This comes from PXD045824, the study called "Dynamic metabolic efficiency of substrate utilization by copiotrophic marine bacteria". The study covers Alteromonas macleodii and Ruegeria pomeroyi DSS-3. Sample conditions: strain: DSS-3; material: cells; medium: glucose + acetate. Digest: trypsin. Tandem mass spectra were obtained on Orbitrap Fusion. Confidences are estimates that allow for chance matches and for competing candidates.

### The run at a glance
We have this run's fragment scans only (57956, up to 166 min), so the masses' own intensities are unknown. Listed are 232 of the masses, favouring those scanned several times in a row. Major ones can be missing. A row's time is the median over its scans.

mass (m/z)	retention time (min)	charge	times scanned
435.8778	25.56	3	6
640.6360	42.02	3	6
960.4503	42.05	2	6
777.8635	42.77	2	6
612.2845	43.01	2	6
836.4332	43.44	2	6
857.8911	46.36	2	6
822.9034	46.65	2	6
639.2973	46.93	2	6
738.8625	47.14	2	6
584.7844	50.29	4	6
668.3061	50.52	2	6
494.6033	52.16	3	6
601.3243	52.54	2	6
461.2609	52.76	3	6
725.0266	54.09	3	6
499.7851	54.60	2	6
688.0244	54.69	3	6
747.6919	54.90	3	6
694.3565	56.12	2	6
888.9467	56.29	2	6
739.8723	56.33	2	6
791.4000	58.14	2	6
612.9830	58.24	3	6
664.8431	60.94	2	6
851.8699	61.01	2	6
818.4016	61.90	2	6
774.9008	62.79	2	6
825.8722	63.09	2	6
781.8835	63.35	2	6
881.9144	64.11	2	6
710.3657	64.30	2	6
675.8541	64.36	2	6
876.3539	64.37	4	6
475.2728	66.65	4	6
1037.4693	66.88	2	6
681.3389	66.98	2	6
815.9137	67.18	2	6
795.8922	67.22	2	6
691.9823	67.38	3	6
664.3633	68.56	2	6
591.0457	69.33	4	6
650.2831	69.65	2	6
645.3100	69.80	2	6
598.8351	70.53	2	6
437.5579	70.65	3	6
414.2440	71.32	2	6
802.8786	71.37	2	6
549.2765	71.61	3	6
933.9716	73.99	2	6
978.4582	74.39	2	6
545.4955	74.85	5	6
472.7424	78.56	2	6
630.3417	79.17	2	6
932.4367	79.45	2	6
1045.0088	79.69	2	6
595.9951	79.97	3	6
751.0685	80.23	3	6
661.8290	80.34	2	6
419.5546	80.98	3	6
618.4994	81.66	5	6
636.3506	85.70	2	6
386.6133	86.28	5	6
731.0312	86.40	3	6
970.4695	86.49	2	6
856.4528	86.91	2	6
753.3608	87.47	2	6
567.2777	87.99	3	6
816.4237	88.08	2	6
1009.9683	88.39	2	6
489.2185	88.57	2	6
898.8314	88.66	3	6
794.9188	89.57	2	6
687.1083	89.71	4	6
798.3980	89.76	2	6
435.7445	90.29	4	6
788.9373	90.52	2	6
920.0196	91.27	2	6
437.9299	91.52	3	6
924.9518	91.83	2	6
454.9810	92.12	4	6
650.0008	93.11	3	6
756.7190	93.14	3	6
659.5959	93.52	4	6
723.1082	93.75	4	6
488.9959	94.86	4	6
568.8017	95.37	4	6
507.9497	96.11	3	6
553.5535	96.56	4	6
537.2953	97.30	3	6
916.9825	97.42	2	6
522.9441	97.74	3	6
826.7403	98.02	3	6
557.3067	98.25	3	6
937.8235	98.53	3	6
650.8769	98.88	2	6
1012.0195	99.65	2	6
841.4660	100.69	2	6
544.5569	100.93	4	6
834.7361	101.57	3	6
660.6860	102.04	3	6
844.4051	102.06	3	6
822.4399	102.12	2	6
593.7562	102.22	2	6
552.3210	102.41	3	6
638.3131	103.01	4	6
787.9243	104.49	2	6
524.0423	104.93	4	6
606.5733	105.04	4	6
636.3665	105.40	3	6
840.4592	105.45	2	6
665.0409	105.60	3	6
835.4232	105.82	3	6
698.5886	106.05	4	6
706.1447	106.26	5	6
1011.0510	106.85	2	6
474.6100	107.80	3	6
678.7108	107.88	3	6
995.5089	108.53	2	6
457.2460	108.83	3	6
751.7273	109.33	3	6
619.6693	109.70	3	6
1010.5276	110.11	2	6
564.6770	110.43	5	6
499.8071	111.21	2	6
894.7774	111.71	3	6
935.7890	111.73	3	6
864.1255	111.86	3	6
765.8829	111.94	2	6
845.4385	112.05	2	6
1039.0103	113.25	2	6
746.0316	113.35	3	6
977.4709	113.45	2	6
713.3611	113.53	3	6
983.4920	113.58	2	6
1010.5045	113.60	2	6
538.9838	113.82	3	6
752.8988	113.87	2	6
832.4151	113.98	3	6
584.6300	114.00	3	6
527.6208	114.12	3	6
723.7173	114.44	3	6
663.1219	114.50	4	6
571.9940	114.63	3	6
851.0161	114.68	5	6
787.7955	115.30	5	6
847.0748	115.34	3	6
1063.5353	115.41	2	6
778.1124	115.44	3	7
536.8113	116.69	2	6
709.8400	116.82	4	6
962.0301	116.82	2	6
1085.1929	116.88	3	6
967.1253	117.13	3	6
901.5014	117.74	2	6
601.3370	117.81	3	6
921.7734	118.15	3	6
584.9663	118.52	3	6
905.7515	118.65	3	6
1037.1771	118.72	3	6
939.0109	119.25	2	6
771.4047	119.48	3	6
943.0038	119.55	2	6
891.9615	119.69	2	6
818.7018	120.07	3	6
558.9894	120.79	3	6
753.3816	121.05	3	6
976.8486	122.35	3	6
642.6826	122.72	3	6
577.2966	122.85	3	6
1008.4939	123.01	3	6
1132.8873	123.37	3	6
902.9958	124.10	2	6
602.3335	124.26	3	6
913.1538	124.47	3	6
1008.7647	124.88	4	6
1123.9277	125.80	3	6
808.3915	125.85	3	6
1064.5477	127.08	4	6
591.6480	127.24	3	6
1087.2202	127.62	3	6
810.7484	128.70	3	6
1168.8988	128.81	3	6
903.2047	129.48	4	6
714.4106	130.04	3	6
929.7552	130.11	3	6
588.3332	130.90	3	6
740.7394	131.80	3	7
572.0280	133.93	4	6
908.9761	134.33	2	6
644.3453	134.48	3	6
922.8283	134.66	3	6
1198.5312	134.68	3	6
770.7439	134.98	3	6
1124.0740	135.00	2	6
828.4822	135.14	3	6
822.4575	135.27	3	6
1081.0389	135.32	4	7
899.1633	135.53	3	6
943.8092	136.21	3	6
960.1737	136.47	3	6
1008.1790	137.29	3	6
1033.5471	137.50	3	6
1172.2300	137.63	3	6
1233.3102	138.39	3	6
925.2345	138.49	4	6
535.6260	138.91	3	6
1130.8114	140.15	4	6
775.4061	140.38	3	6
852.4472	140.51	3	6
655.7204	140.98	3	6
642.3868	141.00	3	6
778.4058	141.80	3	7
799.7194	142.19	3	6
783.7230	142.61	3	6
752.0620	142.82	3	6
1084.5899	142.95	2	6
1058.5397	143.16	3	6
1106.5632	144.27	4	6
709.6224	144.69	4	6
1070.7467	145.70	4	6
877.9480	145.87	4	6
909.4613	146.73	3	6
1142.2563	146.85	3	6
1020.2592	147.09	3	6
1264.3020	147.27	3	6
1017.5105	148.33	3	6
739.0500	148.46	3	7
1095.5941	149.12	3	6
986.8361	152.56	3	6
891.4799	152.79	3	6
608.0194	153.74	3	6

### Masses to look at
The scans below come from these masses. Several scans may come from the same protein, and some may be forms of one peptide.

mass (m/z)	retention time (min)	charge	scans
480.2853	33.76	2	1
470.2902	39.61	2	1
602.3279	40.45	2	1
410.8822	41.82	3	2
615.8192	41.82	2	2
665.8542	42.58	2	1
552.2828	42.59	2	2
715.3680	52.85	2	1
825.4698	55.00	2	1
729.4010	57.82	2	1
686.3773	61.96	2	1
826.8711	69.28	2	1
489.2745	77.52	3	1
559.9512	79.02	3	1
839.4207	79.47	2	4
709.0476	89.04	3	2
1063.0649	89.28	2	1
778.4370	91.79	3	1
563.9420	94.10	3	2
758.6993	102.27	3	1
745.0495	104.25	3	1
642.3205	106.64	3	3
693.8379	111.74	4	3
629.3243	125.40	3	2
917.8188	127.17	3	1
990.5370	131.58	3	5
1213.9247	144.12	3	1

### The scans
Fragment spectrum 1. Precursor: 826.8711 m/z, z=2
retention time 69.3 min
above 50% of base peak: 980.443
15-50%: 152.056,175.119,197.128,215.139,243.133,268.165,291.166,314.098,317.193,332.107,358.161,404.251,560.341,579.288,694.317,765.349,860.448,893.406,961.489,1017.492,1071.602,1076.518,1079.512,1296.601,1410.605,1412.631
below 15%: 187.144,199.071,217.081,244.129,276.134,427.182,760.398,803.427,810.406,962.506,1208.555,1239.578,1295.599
Match: LEDSEVSQADFDAAR - near certain
Protein: 4-carboxymuconolactone decarboxylase domain/alkylhydroperoxidase AhpD family core domain protein (SPO1392, Q5LTM2)
Annotation: 175.119 y1, 199.071 int SE-H2O, 215.139 a2, 217.081 int SE, 243.133 b2, 314.098 int EDS-H2O, 317.193 y3, 332.107 int EDS, 358.161 b3, 427.182 b4-H2O, 579.288 y5, 694.317 y6, 765.349 y7, 893.406 y8, 980.443 y9, 1079.512 y10, 1208.555 y11, 1410.605 y13

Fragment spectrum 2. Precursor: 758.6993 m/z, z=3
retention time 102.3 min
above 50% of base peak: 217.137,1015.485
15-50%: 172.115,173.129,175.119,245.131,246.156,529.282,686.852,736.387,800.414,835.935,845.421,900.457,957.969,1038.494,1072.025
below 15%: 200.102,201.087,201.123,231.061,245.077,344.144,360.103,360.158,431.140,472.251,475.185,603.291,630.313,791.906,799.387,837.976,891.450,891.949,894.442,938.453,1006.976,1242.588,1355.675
Match: MLDDEAQVLSDQIGRMPEAR - near certain
Protein: Cell division protein ZapA (SPO1867, Q5LSA1)
Annotation: 173.129 int LS-CO, 175.119 y1, 200.102 int AQ, 201.087 int EA, 201.123 int LS, 217.137 a2, 231.061 int DD, 245.077 int DE, 245.131 b2, 246.156 y2, 344.144 int LDD, 360.103 int DDE, 360.158 b3, 431.140 int DDEA, 472.251 y4, 475.185 b4, 529.282 y9++, 603.291 y5, 630.313 y11++, 686.852 y12++, 736.387 y13++, 791.906 y14-NH3++, 799.387 y7-NH3, 800.414 y14++, 835.935 y15++, 891.450 y16-H2O++, 891.949 y16-NH3++, 900.457 y16++, 957.969 y17++, 1006.976 y18-NH3++, 1015.485 b9, 1072.025 y19++, 1242.588 y11-NH3, 1355.675 y12-NH3

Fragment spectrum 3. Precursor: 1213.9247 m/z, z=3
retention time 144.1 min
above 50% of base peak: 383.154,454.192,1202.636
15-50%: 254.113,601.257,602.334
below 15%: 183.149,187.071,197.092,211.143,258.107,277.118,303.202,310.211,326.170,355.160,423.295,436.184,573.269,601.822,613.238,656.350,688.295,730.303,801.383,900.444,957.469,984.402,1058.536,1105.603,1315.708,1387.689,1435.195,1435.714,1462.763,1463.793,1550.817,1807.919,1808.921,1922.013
Match: no reliable match

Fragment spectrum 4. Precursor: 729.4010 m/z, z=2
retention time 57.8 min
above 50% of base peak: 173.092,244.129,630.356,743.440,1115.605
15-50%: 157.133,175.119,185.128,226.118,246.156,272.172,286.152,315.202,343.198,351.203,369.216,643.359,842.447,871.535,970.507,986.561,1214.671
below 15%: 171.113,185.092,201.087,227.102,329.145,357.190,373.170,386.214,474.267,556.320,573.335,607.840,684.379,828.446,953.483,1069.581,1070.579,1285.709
Match: TAAVEDKIGVVEAR - near certain
Protein: Cell division protein ZapA (SPO1867, Q5LSA1)
Annotation: 171.113 int AV, 173.092 b2, 175.119 y1, 201.087 int EA, 226.118 b3-H2O, 244.129 b3, 246.156 y2, 315.202 a4, 343.198 b4, 357.190 y3-H2O, 373.170 int EDK, 474.267 y4, 573.335 y5, 607.840 y11++, 630.356 y6, 643.359 y12++, 743.440 y7, 828.446 b8, 871.535 y8, 986.561 y9, 1115.605 y10, 1214.671 y11, 1285.709 y12
Apparently also in the isolation window: ALTTVQGTQGINPR (2+, m/z 728.40): 185.128 b2, 272.172 y2, 386.214 y3, 556.320 y5, 684.379 y6, 842.447 y8, 970.507 y9, 1069.581 y10, 1070.579 b11

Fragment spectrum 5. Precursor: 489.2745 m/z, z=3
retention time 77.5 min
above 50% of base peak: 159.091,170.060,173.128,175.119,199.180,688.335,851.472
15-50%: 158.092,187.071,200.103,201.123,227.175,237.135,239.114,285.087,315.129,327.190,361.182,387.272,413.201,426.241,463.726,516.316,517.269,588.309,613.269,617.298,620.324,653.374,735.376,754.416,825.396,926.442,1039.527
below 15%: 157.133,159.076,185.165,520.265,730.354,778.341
Match: LLSILTHAAEQNR - near certain
Protein: C4-dicarboxylate transport transcriptional regulatory protein DctD (dctD-2, Q5LKZ2)
Annotation: 158.092 y1-NH3, 175.119 y1, 199.180 a2, 227.175 b2, 413.201 y7++, 463.726 y8++, 520.265 y9++, 617.298 y5, 620.324 y11++, 688.335 y6, 825.396 y7, 926.442 y8, 1039.527 y9
Apparently also in the isolation window: WDAQIPTHEVLR (3+, m/z 488.93): 387.272 y3, 516.316 y4, 653.374 y5, 754.416 y6, 851.472 y7

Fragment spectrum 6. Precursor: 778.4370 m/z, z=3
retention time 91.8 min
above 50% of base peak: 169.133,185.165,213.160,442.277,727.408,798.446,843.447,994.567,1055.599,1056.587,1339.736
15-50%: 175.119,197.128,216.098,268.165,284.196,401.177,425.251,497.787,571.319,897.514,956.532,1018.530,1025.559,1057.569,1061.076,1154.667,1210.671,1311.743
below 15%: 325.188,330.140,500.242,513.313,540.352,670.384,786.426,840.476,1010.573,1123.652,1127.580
Match: VLAPVRPGYGLSEPVAGVEPGLR - near certain
Protein: Transcriptional regulator, LuxR family/hydrolase, alpha/beta fold family (SPO1388, Q5LTM5)
Annotation: 169.133 int PV-CO, 175.119 y1, 185.165 a2, 197.128 int PV, 213.160 b2, 268.165 int APV, 284.196 b3, 325.188 int PVAG, 425.251 y4-NH3, 442.277 y4, 497.787 y10++, 571.319 y5, 670.384 y6, 727.408 y7, 798.446 y8, 897.514 y9, 994.567 y10, 1010.573 b10, 1025.559 y20++, 1061.076 y21++, 1123.652 b11, 1311.743 a13, 1339.736 b13
Apparently also in the isolation window: TNNAVVIGSWAPVAR (2+, m/z 777.92): 216.098 b2, 330.140 b3, 401.177 b4, 513.313 y5, 786.426 y7, 843.447 y8, 956.532 y9, 1055.599 y10, 1154.667 y11

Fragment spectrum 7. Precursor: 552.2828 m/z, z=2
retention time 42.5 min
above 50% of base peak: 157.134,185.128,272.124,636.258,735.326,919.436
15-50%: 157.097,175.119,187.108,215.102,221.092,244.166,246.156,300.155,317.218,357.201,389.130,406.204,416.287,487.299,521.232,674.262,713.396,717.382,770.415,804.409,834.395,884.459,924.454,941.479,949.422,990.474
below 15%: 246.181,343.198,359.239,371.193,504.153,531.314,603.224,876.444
Match: LADSGEDVAVK - near certain
Protein: 2-polyprenylphenol 6-hydroxylase (ubiB, Q5LWU1)
Annotation: 157.134 a2, 185.128 b2, 246.181 y2, 300.155 b3, 317.218 y3, 389.130 int DSGE, 416.287 y4, 531.314 y5, 717.382 y7, 804.409 y8, 919.436 y9, 990.474 y10
Apparently also in the isolation window: GVDVVDDSSGR (2+, m/z 553.26): 157.097 b2, 175.119 y1, 272.124 b3, 371.193 b4, 406.204 y4, 521.232 y5, 636.258 y6, 735.326 y7, 834.395 y8, 949.422 y9

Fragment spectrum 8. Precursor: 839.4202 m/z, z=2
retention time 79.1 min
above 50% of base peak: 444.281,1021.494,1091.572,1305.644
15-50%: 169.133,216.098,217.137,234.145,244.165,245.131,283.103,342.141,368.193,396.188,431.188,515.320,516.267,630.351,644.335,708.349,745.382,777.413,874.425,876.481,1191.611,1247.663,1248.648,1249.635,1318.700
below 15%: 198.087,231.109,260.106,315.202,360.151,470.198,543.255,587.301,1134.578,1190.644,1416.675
Match: SGSQAGVSQVFDAPISK - very likely
Protein: Lipoprotein (SPO2973a, V5V0K9)
Annotation: 234.145 y2, 342.141 b4-H2O, 360.151 b4, 431.188 b5, 444.281 y4, 470.198 b6-H2O, 515.320 y5, 630.351 y6, 777.413 y7, 876.481 y8, 1091.572 y10, 1190.644 y11, 1247.663 y12, 1318.700 y13
Apparently also in the isolation window: LMQGGGLFETGAGGSAPK (2+, m/z 839.42): 244.165 y2, 245.131 b2, 315.202 y3, 644.335 y8, 745.382 y9, 874.425 y10, 1021.494 y11, 1134.578 y12, 1305.644 y15

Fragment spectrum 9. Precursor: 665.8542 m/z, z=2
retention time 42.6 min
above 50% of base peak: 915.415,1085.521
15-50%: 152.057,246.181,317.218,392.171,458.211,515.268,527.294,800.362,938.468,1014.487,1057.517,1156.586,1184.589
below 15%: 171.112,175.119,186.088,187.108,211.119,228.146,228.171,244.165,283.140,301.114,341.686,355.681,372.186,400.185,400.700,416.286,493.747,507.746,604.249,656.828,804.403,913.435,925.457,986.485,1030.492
Against scan 7, the neutral mass is about 227.14 Da heavier. Recurring here: scan 7's y2, y3, y4 and y8. Shifted by that mass: that scan's b3 to 527.294 (b5 here).
Match: ARLADSGEDVAVK - near certain
Protein: 2-polyprenylphenol 6-hydroxylase (ubiB, Q5LWU1)
Annotation: 171.112 int VA, 211.119 b2-NH3, 228.146 b2, 228.171 y2-H2O, 246.181 y2, 317.218 y3, 400.700 b8++, 416.286 y4, 458.211 b9++, 507.746 b10++, 527.294 b5, 804.403 y8, 915.415 b9, 986.485 a10, 1014.487 b10, 1085.521 b11, 1184.589 b12
Apparently also in the isolation window: GGADVLGRPDC[+57.0215]GR (2+, m/z 665.32): 175.119 y1, 186.088 b3, 301.114 b4, 392.171 y3, 400.185 b5, 604.249 y5, 938.468 b10

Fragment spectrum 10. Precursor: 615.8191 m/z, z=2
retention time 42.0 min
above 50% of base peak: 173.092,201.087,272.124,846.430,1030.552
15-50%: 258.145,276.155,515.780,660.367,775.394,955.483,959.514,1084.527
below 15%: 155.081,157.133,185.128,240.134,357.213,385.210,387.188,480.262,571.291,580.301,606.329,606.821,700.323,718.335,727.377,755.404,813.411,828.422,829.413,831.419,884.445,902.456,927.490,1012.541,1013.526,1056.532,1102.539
Match: AEALADRVEEK - near certain
Protein: Cell division protein ZapA (SPO1867, Q5LSA1)
Annotation: 157.133 int AL-CO, 173.092 a2, 185.128 int AL, 201.087 b2, 258.145 y2-H2O, 272.124 b3, 276.155 y2, 357.213 a4, 385.210 b4, 387.188 y3-H2O, 480.262 y8++, 515.780 y9++, 571.291 y10-H2O++, 580.301 y10++, 660.367 y5, 727.377 b7, 775.394 y6, 828.422 y7-H2O, 846.430 y7, 927.490 a9, 955.483 b9, 959.514 y8, 1012.541 y9-H2O, 1013.526 y9-NH3, 1030.552 y9, 1056.532 a10, 1084.527 b10

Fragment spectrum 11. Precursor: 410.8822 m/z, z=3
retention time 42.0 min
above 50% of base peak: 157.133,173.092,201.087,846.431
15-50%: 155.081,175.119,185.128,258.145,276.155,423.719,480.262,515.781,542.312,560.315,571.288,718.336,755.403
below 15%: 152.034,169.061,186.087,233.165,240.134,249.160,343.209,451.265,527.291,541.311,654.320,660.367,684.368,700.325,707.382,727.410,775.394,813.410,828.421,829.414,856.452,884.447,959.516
The same neutral mass as scan 10, at another charge and at about the same time. Shared peaks include scan 10's b2, y2, y5, y6, y7, y8, y8++ and y9++.
Match: AEALADRVEEK - near certain
Protein: Cell division protein ZapA (SPO1867, Q5LSA1)
Annotation: 157.133 int AL-CO, 173.092 a2, 185.128 int AL, 201.087 b2, 258.145 y2-H2O, 276.155 y2, 423.719 y7++, 480.262 y8++, 515.781 y9++, 660.367 y5, 775.394 y6, 828.421 y7-H2O, 846.431 y7, 959.516 y8

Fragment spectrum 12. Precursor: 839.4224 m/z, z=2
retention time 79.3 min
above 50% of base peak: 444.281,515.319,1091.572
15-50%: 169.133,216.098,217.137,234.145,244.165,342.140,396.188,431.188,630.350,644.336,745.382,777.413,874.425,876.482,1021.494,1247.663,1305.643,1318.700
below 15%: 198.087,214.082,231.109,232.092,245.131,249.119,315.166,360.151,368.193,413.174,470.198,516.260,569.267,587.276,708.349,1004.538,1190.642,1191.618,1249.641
The same precursor as scan 8 and at about the same time. Recurring here: scan 8's y5, y6, y7, y8, y10, y11, y12 and y13.
Match: SGSQAGVSQVFDAPISK - near certain
Protein: Lipoprotein (SPO2973a, V5V0K9)
Annotation: 198.087 int SQ-H2O, 214.082 b3-H2O, 216.098 int SQ, 232.092 b3, 234.145 y2, 315.166 int VSQ, 342.140 b4-H2O, 360.151 b4, 413.174 b5-H2O, 431.188 b5, 444.281 y4, 470.198 b6-H2O, 515.319 y5, 569.267 b7-H2O, 587.276 b7, 630.350 y6, 777.413 y7, 876.482 y8, 1004.538 y9, 1091.572 y10, 1190.642 y11, 1247.663 y12, 1318.700 y13
Apparently also in the isolation window: LMQGGGLFETGAGGSAPK (2+, m/z 839.42): 244.165 y2, 245.131 b2, 644.336 y8, 745.382 y9, 874.425 y10, 1021.494 y11, 1305.643 y15

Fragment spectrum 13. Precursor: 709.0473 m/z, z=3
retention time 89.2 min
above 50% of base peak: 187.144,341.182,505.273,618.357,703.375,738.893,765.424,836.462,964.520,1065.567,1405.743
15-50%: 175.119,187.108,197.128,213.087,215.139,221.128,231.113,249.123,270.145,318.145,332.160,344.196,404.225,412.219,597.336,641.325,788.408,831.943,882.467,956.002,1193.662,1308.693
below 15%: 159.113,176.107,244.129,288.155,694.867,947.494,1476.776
Match: LTFTSVAPDKTQAFITTQR - near certain
Protein: Lipoprotein (SPO2973a, V5V0K9)
Annotation: 159.113 int SV-CO, 175.119 y1, 187.108 int SV, 187.144 a2, 197.128 b2-H2O, 213.087 int PD, 215.139 b2, 221.128 int TF-CO, 231.113 int TF-H2O, 244.129 int DK, 249.123 int TF, 270.145 int TSV-H2O, 288.155 int TSV, 341.182 int PDK, 344.196 b3-H2O, 404.225 y3, 412.219 int APDK, 505.273 y4, 597.336 y10++, 618.357 y5, 641.325 int PDKTQA, 694.867 y12-NH3++, 703.375 y12++, 738.893 y13++, 765.424 y6, 831.943 y15++, 836.462 y7, 882.467 y16++, 947.494 y8-NH3, 956.002 y17++, 964.520 y8, 1065.567 y9, 1193.662 y10, 1308.693 y11, 1405.743 y12, 1476.776 y13

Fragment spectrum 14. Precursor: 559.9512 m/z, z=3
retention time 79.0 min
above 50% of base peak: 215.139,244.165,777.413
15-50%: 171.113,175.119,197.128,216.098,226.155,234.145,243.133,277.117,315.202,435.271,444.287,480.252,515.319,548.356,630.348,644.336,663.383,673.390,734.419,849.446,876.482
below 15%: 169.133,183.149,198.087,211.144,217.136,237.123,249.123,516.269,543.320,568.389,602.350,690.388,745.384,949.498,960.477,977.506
The same neutral mass as scan 12, at another charge and at about the same time. Shared peaks include that scan's y2, y5, y6, y7 and y8.
Match: SGSQAGVSQVFDAPISK - very likely
Protein: Lipoprotein (SPO2973a, V5V0K9)
Annotation: 234.145 y2, 515.319 y5, 630.348 y6, 777.413 y7, 876.482 y8

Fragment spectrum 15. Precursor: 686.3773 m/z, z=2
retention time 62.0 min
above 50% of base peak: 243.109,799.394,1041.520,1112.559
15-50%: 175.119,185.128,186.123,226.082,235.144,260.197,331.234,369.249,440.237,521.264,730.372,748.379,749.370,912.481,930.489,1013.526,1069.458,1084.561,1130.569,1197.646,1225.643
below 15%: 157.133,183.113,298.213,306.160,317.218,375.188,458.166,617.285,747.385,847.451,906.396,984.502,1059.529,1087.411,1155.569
Match: LAEREAELEALK - near certain
Protein: Cell division protein ZapA (SPO1867, Q5LSA1)
Annotation: 157.133 a2, 185.128 b2, 260.197 y2, 331.234 y3, 521.264 b9++, 799.394 b7, 912.481 b8, 1013.526 a9, 1041.520 b9, 1084.561 a10, 1112.559 b10, 1197.646 a11, 1225.643 b11

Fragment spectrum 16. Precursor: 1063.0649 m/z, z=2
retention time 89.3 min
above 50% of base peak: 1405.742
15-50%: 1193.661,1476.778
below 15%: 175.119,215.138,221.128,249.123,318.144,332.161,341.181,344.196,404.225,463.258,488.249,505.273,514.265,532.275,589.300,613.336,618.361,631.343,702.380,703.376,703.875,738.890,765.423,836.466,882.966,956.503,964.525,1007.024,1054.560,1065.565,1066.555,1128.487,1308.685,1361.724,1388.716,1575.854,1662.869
Same neutral mass as scan 13, at another charge and at about the same time. The peaks in common include scan 13's y8, y9, y10, y11, y12, y12++, y13 and y13++.
Match: LTFTSVAPDKTQAFITTQR - near certain
Protein: Lipoprotein (SPO2973a, V5V0K9)
Annotation: 175.119 y1, 215.138 b2, 221.128 int TF-CO, 249.123 int TF, 341.181 int PDK, 344.196 b3-H2O, 404.225 y3, 463.258 b4, 488.249 y4-NH3, 505.273 y4, 532.275 b5-H2O, 618.361 y5, 631.343 b6-H2O, 702.380 b7-H2O, 703.376 y12++, 703.875 y12++ 13C, 738.890 y13++, 765.423 y6, 836.466 y7, 964.525 y8, 1054.560 parent-NH3++, 1065.565 y9, 1193.661 y10, 1308.685 y11, 1388.716 y12-NH3, 1405.742 y12, 1476.778 y13, 1575.854 y14, 1662.869 y15

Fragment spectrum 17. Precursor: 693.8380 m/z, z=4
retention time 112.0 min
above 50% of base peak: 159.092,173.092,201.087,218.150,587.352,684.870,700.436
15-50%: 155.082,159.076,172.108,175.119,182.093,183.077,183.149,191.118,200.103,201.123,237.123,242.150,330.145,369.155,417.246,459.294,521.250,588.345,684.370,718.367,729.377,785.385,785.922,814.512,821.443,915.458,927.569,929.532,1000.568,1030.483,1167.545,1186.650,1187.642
Match: EAFASDARFPGETILHDWPDEAVAK - very likely
Protein: XdhC/CoxI family protein (SPO2640, Q5LQ56)
Annotation: 159.092 imm W, 173.092 a2, 183.077 b2-H2O, 201.087 b2, 201.123 y2-NH3, 218.150 y2, 242.150 int AVA, 330.145 b3-H2O, 729.377 y7, 785.385 y21+++, 915.458 y8, 1030.483 y9, 1167.545 y10

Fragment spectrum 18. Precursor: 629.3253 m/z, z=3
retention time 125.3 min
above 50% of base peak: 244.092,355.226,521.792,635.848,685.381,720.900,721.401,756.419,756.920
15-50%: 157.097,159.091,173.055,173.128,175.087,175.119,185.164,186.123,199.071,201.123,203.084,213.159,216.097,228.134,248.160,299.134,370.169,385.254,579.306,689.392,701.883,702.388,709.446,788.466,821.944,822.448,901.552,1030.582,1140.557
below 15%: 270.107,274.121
Match: N[+0.9840]GAMAAVLDAFDAPRPLR - near certain
Protein: 2-polyprenylphenol 6-hydroxylase (ubiB, Q5LWU1)
Annotation: 173.055 b2, 175.119 y1, 185.164 int VL-CO, 203.084 int AM, 213.159 int VL, 216.097 a3, 244.092 b3, 274.121 int AMA, 355.226 y6++, 385.254 y3, 521.792 y9++, 579.306 y10++, 635.848 y11++, 685.381 y12++, 709.446 y6, 720.900 y13++, 721.401 y13++ 13C, 756.419 y14++, 756.920 y14++ 13C, 821.944 y15++, 822.448 y15++ 13C

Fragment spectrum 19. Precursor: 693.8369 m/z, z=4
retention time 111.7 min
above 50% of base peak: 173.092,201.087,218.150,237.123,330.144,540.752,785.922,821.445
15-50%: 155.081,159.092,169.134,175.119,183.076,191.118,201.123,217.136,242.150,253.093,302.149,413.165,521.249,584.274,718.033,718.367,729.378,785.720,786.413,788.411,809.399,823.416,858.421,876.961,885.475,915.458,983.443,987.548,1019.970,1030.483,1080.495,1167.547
Same precursor as scan 17 and at about the same time. The peaks in common include scan 17's b2, y2, y7, y8, y9 and y10.
Match: EAFASDARFPGETILHDWPDEAVAK - very likely
Protein: XdhC/CoxI family protein (SPO2640, Q5LQ56)
Annotation: 159.092 imm W, 173.092 a2, 183.076 b2-H2O, 201.087 b2, 201.123 y2-NH3, 218.150 y2, 242.150 int AVA, 302.149 int FPG, 330.144 b3-H2O, 413.165 int PDEA, 584.274 y10++, 718.033 y19+++, 718.367 y19+++ 13C, 729.378 y7, 915.458 y8, 1030.483 y9, 1167.547 y10

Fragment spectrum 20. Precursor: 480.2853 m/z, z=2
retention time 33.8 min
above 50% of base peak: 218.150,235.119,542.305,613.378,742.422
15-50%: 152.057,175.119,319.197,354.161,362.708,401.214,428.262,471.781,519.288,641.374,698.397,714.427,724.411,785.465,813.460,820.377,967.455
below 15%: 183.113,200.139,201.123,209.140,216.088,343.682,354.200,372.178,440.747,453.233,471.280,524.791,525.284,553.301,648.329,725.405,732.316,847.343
Match: RGTLNVTAK - near certain
Protein: Lipoprotein (SPO2973a, V5V0K9)
Annotation: 200.139 y2-H2O, 201.123 y2-NH3, 218.150 y2, 319.197 y3, 362.708 b7-H2O++, 428.262 b4, 471.280 parent-H2O++, 525.284 b5-NH3, 542.305 b5, 613.378 a6, 641.374 b6, 714.427 a7, 724.411 b7-H2O, 742.422 b7, 785.465 a8, 813.460 b8
Apparently also in the isolation window: HPHVFGDETRDK (3+, m/z 479.90): 235.119 b2, 372.178 b3, 519.288 y4, 648.329 y5, 820.377 y7, 967.455 y8

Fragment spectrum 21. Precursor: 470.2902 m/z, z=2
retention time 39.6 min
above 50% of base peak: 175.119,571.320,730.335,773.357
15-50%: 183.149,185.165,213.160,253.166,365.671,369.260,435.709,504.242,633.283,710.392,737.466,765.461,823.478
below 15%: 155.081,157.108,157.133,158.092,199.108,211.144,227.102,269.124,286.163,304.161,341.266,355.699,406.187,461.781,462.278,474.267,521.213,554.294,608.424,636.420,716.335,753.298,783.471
Match: VLRPGIER - near certain
Protein: 2-polyprenylphenol 6-hydroxylase (ubiB, Q5LWU1)
Annotation: 155.081 int PG, 157.108 y1-H2O, 158.092 y1-NH3, 175.119 y1, 185.165 a2, 213.160 b2, 253.166 b5-H2O++, 286.163 y5++, 304.161 y2, 341.266 a3, 355.699 y6-NH3++, 369.260 b3, 461.781 parent-NH3++, 474.267 y4, 554.294 y5-NH3, 571.320 y5, 608.424 a6, 636.420 b6, 710.392 y6-NH3, 737.466 a7, 765.461 b7, 823.478 y7-NH3

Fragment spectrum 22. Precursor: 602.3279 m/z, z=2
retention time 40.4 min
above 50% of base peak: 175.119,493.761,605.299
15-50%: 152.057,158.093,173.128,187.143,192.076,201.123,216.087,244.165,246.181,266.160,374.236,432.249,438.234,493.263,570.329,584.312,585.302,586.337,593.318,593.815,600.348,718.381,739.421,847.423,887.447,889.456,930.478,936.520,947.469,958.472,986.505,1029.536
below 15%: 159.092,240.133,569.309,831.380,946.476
Match: SLREIAQSSGR - near certain
Protein: Transcriptional regulator, LuxR family/hydrolase, alpha/beta fold family (SPO1388, Q5LTM5)
Annotation: 158.093 y1-NH3, 173.128 a2, 175.119 y1, 201.123 b2, 493.263 y9-H2O++, 493.761 y9-NH3++, 593.318 parent-H2O++, 593.815 parent-NH3++, 605.299 y6, 718.381 y7, 847.423 y8, 986.505 y9-NH3, 1029.536 b10

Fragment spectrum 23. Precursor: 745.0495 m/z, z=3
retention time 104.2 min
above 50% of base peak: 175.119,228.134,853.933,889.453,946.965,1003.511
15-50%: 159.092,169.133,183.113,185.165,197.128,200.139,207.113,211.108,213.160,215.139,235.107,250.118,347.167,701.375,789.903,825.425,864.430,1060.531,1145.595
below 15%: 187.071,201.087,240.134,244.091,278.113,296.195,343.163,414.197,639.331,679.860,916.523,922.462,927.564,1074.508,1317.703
Match: INLDAGAGYGRPLAAAVFEGDR - near certain
Protein: Serine/threonine protein phosphatase family protein (SPO3358, Q5LN54)
Annotation: 175.119 y1, 187.071 int DA, 200.139 a2, 211.108 b2-NH3, 228.134 b2, 244.091 int DAG, 278.113 int GYG, 343.163 int NLD, 347.167 y3, 414.197 int NLDA, 679.860 y13++, 789.903 y15++, 825.425 y16++, 853.933 y17++, 889.453 y18++, 946.965 y19++, 1003.511 y20++, 1060.531 y21++, 1145.595 y11

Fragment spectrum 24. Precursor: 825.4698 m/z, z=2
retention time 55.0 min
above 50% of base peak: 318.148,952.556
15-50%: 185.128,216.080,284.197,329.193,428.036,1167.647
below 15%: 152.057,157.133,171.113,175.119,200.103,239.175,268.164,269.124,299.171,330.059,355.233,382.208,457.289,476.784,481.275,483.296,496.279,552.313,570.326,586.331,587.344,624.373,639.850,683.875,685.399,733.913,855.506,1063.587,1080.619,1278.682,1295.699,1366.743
Match: ALVAQSQPGLVEKPGR - near certain
Protein: 2-polyprenylphenol 6-hydroxylase (ubiB, Q5LWU1)
Annotation: 157.133 a2, 171.113 int VA, 175.119 y1, 185.128 b2, 200.103 int AQ, 268.164 int PGL, 284.197 b3, 299.171 int VAQ, 329.193 y3, 355.233 b4, 457.289 y4, 476.784 y9++, 483.296 b5, 496.279 int PGLVE, 552.313 b6-H2O, 570.326 b6, 586.331 y5, 624.373 int PGLVEK, 639.850 y12-NH3++, 683.875 y13++, 685.399 y6, 855.506 y8, 952.556 y9, 1063.587 y10-NH3, 1080.619 y10, 1167.647 y11, 1278.682 y12-NH3, 1295.699 y12, 1366.743 y13

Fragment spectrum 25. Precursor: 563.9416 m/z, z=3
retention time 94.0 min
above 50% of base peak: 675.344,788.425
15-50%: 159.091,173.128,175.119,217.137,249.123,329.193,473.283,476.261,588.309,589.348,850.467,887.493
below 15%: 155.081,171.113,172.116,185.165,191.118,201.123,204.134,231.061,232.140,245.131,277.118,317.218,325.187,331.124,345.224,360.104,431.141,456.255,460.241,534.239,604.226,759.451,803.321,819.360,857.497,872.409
Match: MLDDEAQVLSDQIGR - near certain
Protein: Cell division protein ZapA (SPO1867, Q5LSA1)
Annotation: 171.113 int IG, 173.128 int LS-CO, 175.119 y1, 201.123 int LS, 217.137 a2, 231.061 int DD, 232.140 y2, 245.131 b2, 331.124 int SDQ, 345.224 y3, 360.104 int DDE, 431.141 int DDEA, 456.255 y4-NH3, 473.283 y4, 588.309 y5, 604.226 b5, 675.344 y6, 788.425 y7, 803.321 b7, 887.493 y8

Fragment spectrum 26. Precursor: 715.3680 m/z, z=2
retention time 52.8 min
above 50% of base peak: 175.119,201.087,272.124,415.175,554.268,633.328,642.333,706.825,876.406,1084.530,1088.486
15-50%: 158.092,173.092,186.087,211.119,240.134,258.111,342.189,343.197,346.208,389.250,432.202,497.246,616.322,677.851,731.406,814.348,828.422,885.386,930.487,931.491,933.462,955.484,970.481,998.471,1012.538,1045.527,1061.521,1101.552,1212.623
Relative to scan 10, this peptide measures about 199.10 Da heavier. The peaks in common include scan 10's b2, b3, b9 and b10. Shifted by that mass: that scan's y7 to 1045.527 (y10 here).
Match: AEALADRVEEKAAG - near certain
Protein: Cell division protein ZapA (SPO1867, Q5LSA1)
Annotation: 173.092 a2, 201.087 b2, 272.124 b3, 346.208 y4, 633.328 b12-H2O++, 642.333 b12++, 677.851 b13++, 955.484 b9, 1045.527 y10, 1084.530 b10, 1212.623 b11
Apparently also in the isolation window: NARPDMEALPC[+57.0215]R (2+, m/z 715.34): 175.119 y1, 186.087 b2, 342.189 b3, 432.202 y3, 554.268 b5, 616.322 y5, 814.348 b7, 876.406 y7, 885.386 b8, 998.471 b9, 1088.486 y9

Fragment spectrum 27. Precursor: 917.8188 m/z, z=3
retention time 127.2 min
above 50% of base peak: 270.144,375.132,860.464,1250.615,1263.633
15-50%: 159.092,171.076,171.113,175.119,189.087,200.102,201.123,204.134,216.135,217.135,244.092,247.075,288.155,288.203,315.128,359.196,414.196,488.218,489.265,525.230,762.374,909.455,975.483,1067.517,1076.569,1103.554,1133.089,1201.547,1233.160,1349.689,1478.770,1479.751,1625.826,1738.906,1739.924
Match: STVAQNEAVIIFSKPVSAFSWGEVGK - near certain
Protein: Lipoprotein (SPO2973a, V5V0K9)
Annotation: 159.092 imm W, 171.076 b2-H2O, 171.113 int VA, 189.087 b2, 200.102 int AQ, 201.123 int TV, 204.134 y2, 216.135 int SK, 244.092 int NE, 270.144 b3-H2O, 288.155 b3, 315.128 int NEA, 359.196 b4, 414.196 int NEAV, 489.265 y5, 762.374 y7, 909.455 y8, 1067.517 y10, 1133.089 y21++, 1263.633 y12, 1478.770 y14, 1625.826 y15, 1738.906 y16, 1739.924 y16 13C

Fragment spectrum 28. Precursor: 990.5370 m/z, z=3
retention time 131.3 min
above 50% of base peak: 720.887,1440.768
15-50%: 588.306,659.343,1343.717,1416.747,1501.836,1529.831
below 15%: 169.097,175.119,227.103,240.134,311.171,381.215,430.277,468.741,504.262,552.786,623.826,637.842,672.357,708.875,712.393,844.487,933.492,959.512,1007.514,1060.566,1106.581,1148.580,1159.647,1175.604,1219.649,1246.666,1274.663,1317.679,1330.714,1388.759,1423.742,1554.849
Match: AAPAPEPERVEVAVIPPSVTDTLAELAAR - very likely
Protein: Cell division protein ZapA (SPO1867, Q5LSA1)
Annotation: 169.097 int AP, 175.119 y1, 227.103 int PE, 240.134 b3, 311.171 b4, 381.215 int PPSV, 430.277 y4, 623.826 b12++, 659.343 b13++, 672.357 y13++, 708.875 b14++, 720.887 y14++, 844.487 y8, 959.512 y9, 1060.566 y10, 1317.679 b13, 1343.717 y13, 1388.759 a14, 1416.747 b14, 1423.742 y14-NH3, 1440.768 y14, 1501.836 a15, 1529.831 b15

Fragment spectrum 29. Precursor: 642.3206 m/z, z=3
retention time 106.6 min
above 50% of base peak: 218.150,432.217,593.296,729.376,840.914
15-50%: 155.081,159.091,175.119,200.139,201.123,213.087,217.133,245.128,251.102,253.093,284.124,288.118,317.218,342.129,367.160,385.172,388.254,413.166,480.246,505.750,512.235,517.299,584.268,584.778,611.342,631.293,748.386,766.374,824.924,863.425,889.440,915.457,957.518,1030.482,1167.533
Compared with scan 19, this peptide measures about 847.38 Da lighter. The peaks in common include scan 19's y2, y7, y8, y9 and y10.
Match: FPGETILHDWPDEAVAK - near certain
Protein: XdhC/CoxI family protein (SPO2640, Q5LQ56)
Annotation: 155.081 int PG, 159.091 imm W, 200.139 y2-H2O, 201.123 y2-NH3, 213.087 int PD, 217.133 a2, 218.150 y2, 245.128 b2, 253.093 int HD, 284.124 int PGE, 288.118 int GET, 317.218 y3, 342.129 int PDE, 385.172 int PGET, 388.254 y4, 413.166 int PDEA, 505.750 b9++, 512.235 int PDEAV, 517.299 y5, 593.296 y16+++, 611.342 int PGETIL, 729.376 y7, 840.914 y15++, 889.440 y16++, 915.457 y8, 1030.482 y9, 1167.533 y10

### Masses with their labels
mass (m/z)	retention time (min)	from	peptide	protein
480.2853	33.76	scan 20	RGTLNVTAK	Lipoprotein (V5V0K9)
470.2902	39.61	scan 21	VLRPGIER	ubiB
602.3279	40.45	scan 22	SLREIAQSSGR	Transcriptional regulator, LuxR family/hydrolase, alpha/beta fold family (Q5LTM5)
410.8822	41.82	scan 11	AEALADRVEEK	Cell division protein ZapA (Q5LSA1)
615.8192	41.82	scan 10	AEALADRVEEK	Cell division protein ZapA (Q5LSA1)
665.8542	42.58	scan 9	ARLADSGEDVAVK	ubiB
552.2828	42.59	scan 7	LADSGEDVAVK	ubiB
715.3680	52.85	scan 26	AEALADRVEEKAAG	Cell division protein ZapA (Q5LSA1)
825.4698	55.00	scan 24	ALVAQSQPGLVEKPGR	ubiB
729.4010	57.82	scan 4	TAAVEDKIGVVEAR	Cell division protein ZapA (Q5LSA1)
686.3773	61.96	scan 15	LAEREAELEALK	Cell division protein ZapA (Q5LSA1)
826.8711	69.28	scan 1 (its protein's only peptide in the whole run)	LEDSEVSQADFDAAR	4-carboxymuconolactone decarboxylase domain/alkylhydroperoxidase AhpD family core domain protein (Q5LTM2) (rests on one peptide)
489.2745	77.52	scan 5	LLSILTHAAEQNR	dctD-2
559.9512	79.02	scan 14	SGSQAGVSQVFDAPISK	Lipoprotein (V5V0K9)
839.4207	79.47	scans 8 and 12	SGSQAGVSQVFDAPISK	Lipoprotein (V5V0K9)
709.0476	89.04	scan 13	LTFTSVAPDKTQAFITTQR	Lipoprotein (V5V0K9)
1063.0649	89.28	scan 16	LTFTSVAPDKTQAFITTQR	Lipoprotein (V5V0K9)
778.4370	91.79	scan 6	VLAPVRPGYGLSEPVAGVEPGLR	Transcriptional regulator, LuxR family/hydrolase, alpha/beta fold family (Q5LTM5)
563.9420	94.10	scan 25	MLDDEAQVLSDQIGR	Cell division protein ZapA (Q5LSA1)
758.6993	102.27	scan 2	MLDDEAQVLSDQIGRMPEAR	Cell division protein ZapA (Q5LSA1)
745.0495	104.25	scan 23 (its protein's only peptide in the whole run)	INLDAGAGYGRPLAAAVFEGDR	Serine/threonine protein phosphatase family protein (Q5LN54) (rests on one peptide)
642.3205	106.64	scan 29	FPGETILHDWPDEAVAK	XdhC/CoxI family protein (Q5LQ56)
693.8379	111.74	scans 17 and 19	EAFASDARFPGETILHDWPDEAVAK	XdhC/CoxI family protein (Q5LQ56)
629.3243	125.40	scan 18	N[+0.9840]GAMAAVLDAFDAPRPLR	ubiB
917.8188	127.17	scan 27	STVAQNEAVIIFSKPVSAFSWGEVGK	Lipoprotein (V5V0K9)
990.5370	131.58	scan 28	AAPAPEPERVEVAVIPPSVTDTLAELAAR	Cell division protein ZapA (Q5LSA1)
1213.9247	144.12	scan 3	unassigned	-

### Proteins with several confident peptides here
- Scans 2, 4, 10, 11, 15, 25, 26 and 28: 7 peptides of Cell division protein ZapA (SPO1867, Q5LSA1). These scans cover residues 31-50 and 63-131 of its 131 residues.
- Scans 6 and 22: 2 peptides of Transcriptional regulator, LuxR family/hydrolase, alpha/beta fold family (SPO1388, Q5LTM5). These scans cover residues 239-249 and 351-373 of its 590 residues.
- Scans 7, 9, 18, 21 and 24: 5 peptides of 2-polyprenylphenol 6-hydroxylase (ubiB, Q5LWU1). These scans cover residues 20-37, 143-163 and 469-484 of its 509 residues.
- Scans 8, 12, 13, 14, 16, 20 and 27: 4 peptides of Lipoprotein (SPO2973a, V5V0K9). These scans cover residues 36-52 and 71-124 of its 144 residues.
- Scans 17, 19 and 29: 2 peptides of XdhC/CoxI family protein (SPO2640, Q5LQ56). These scans cover residues 207-231 of its 326 residues.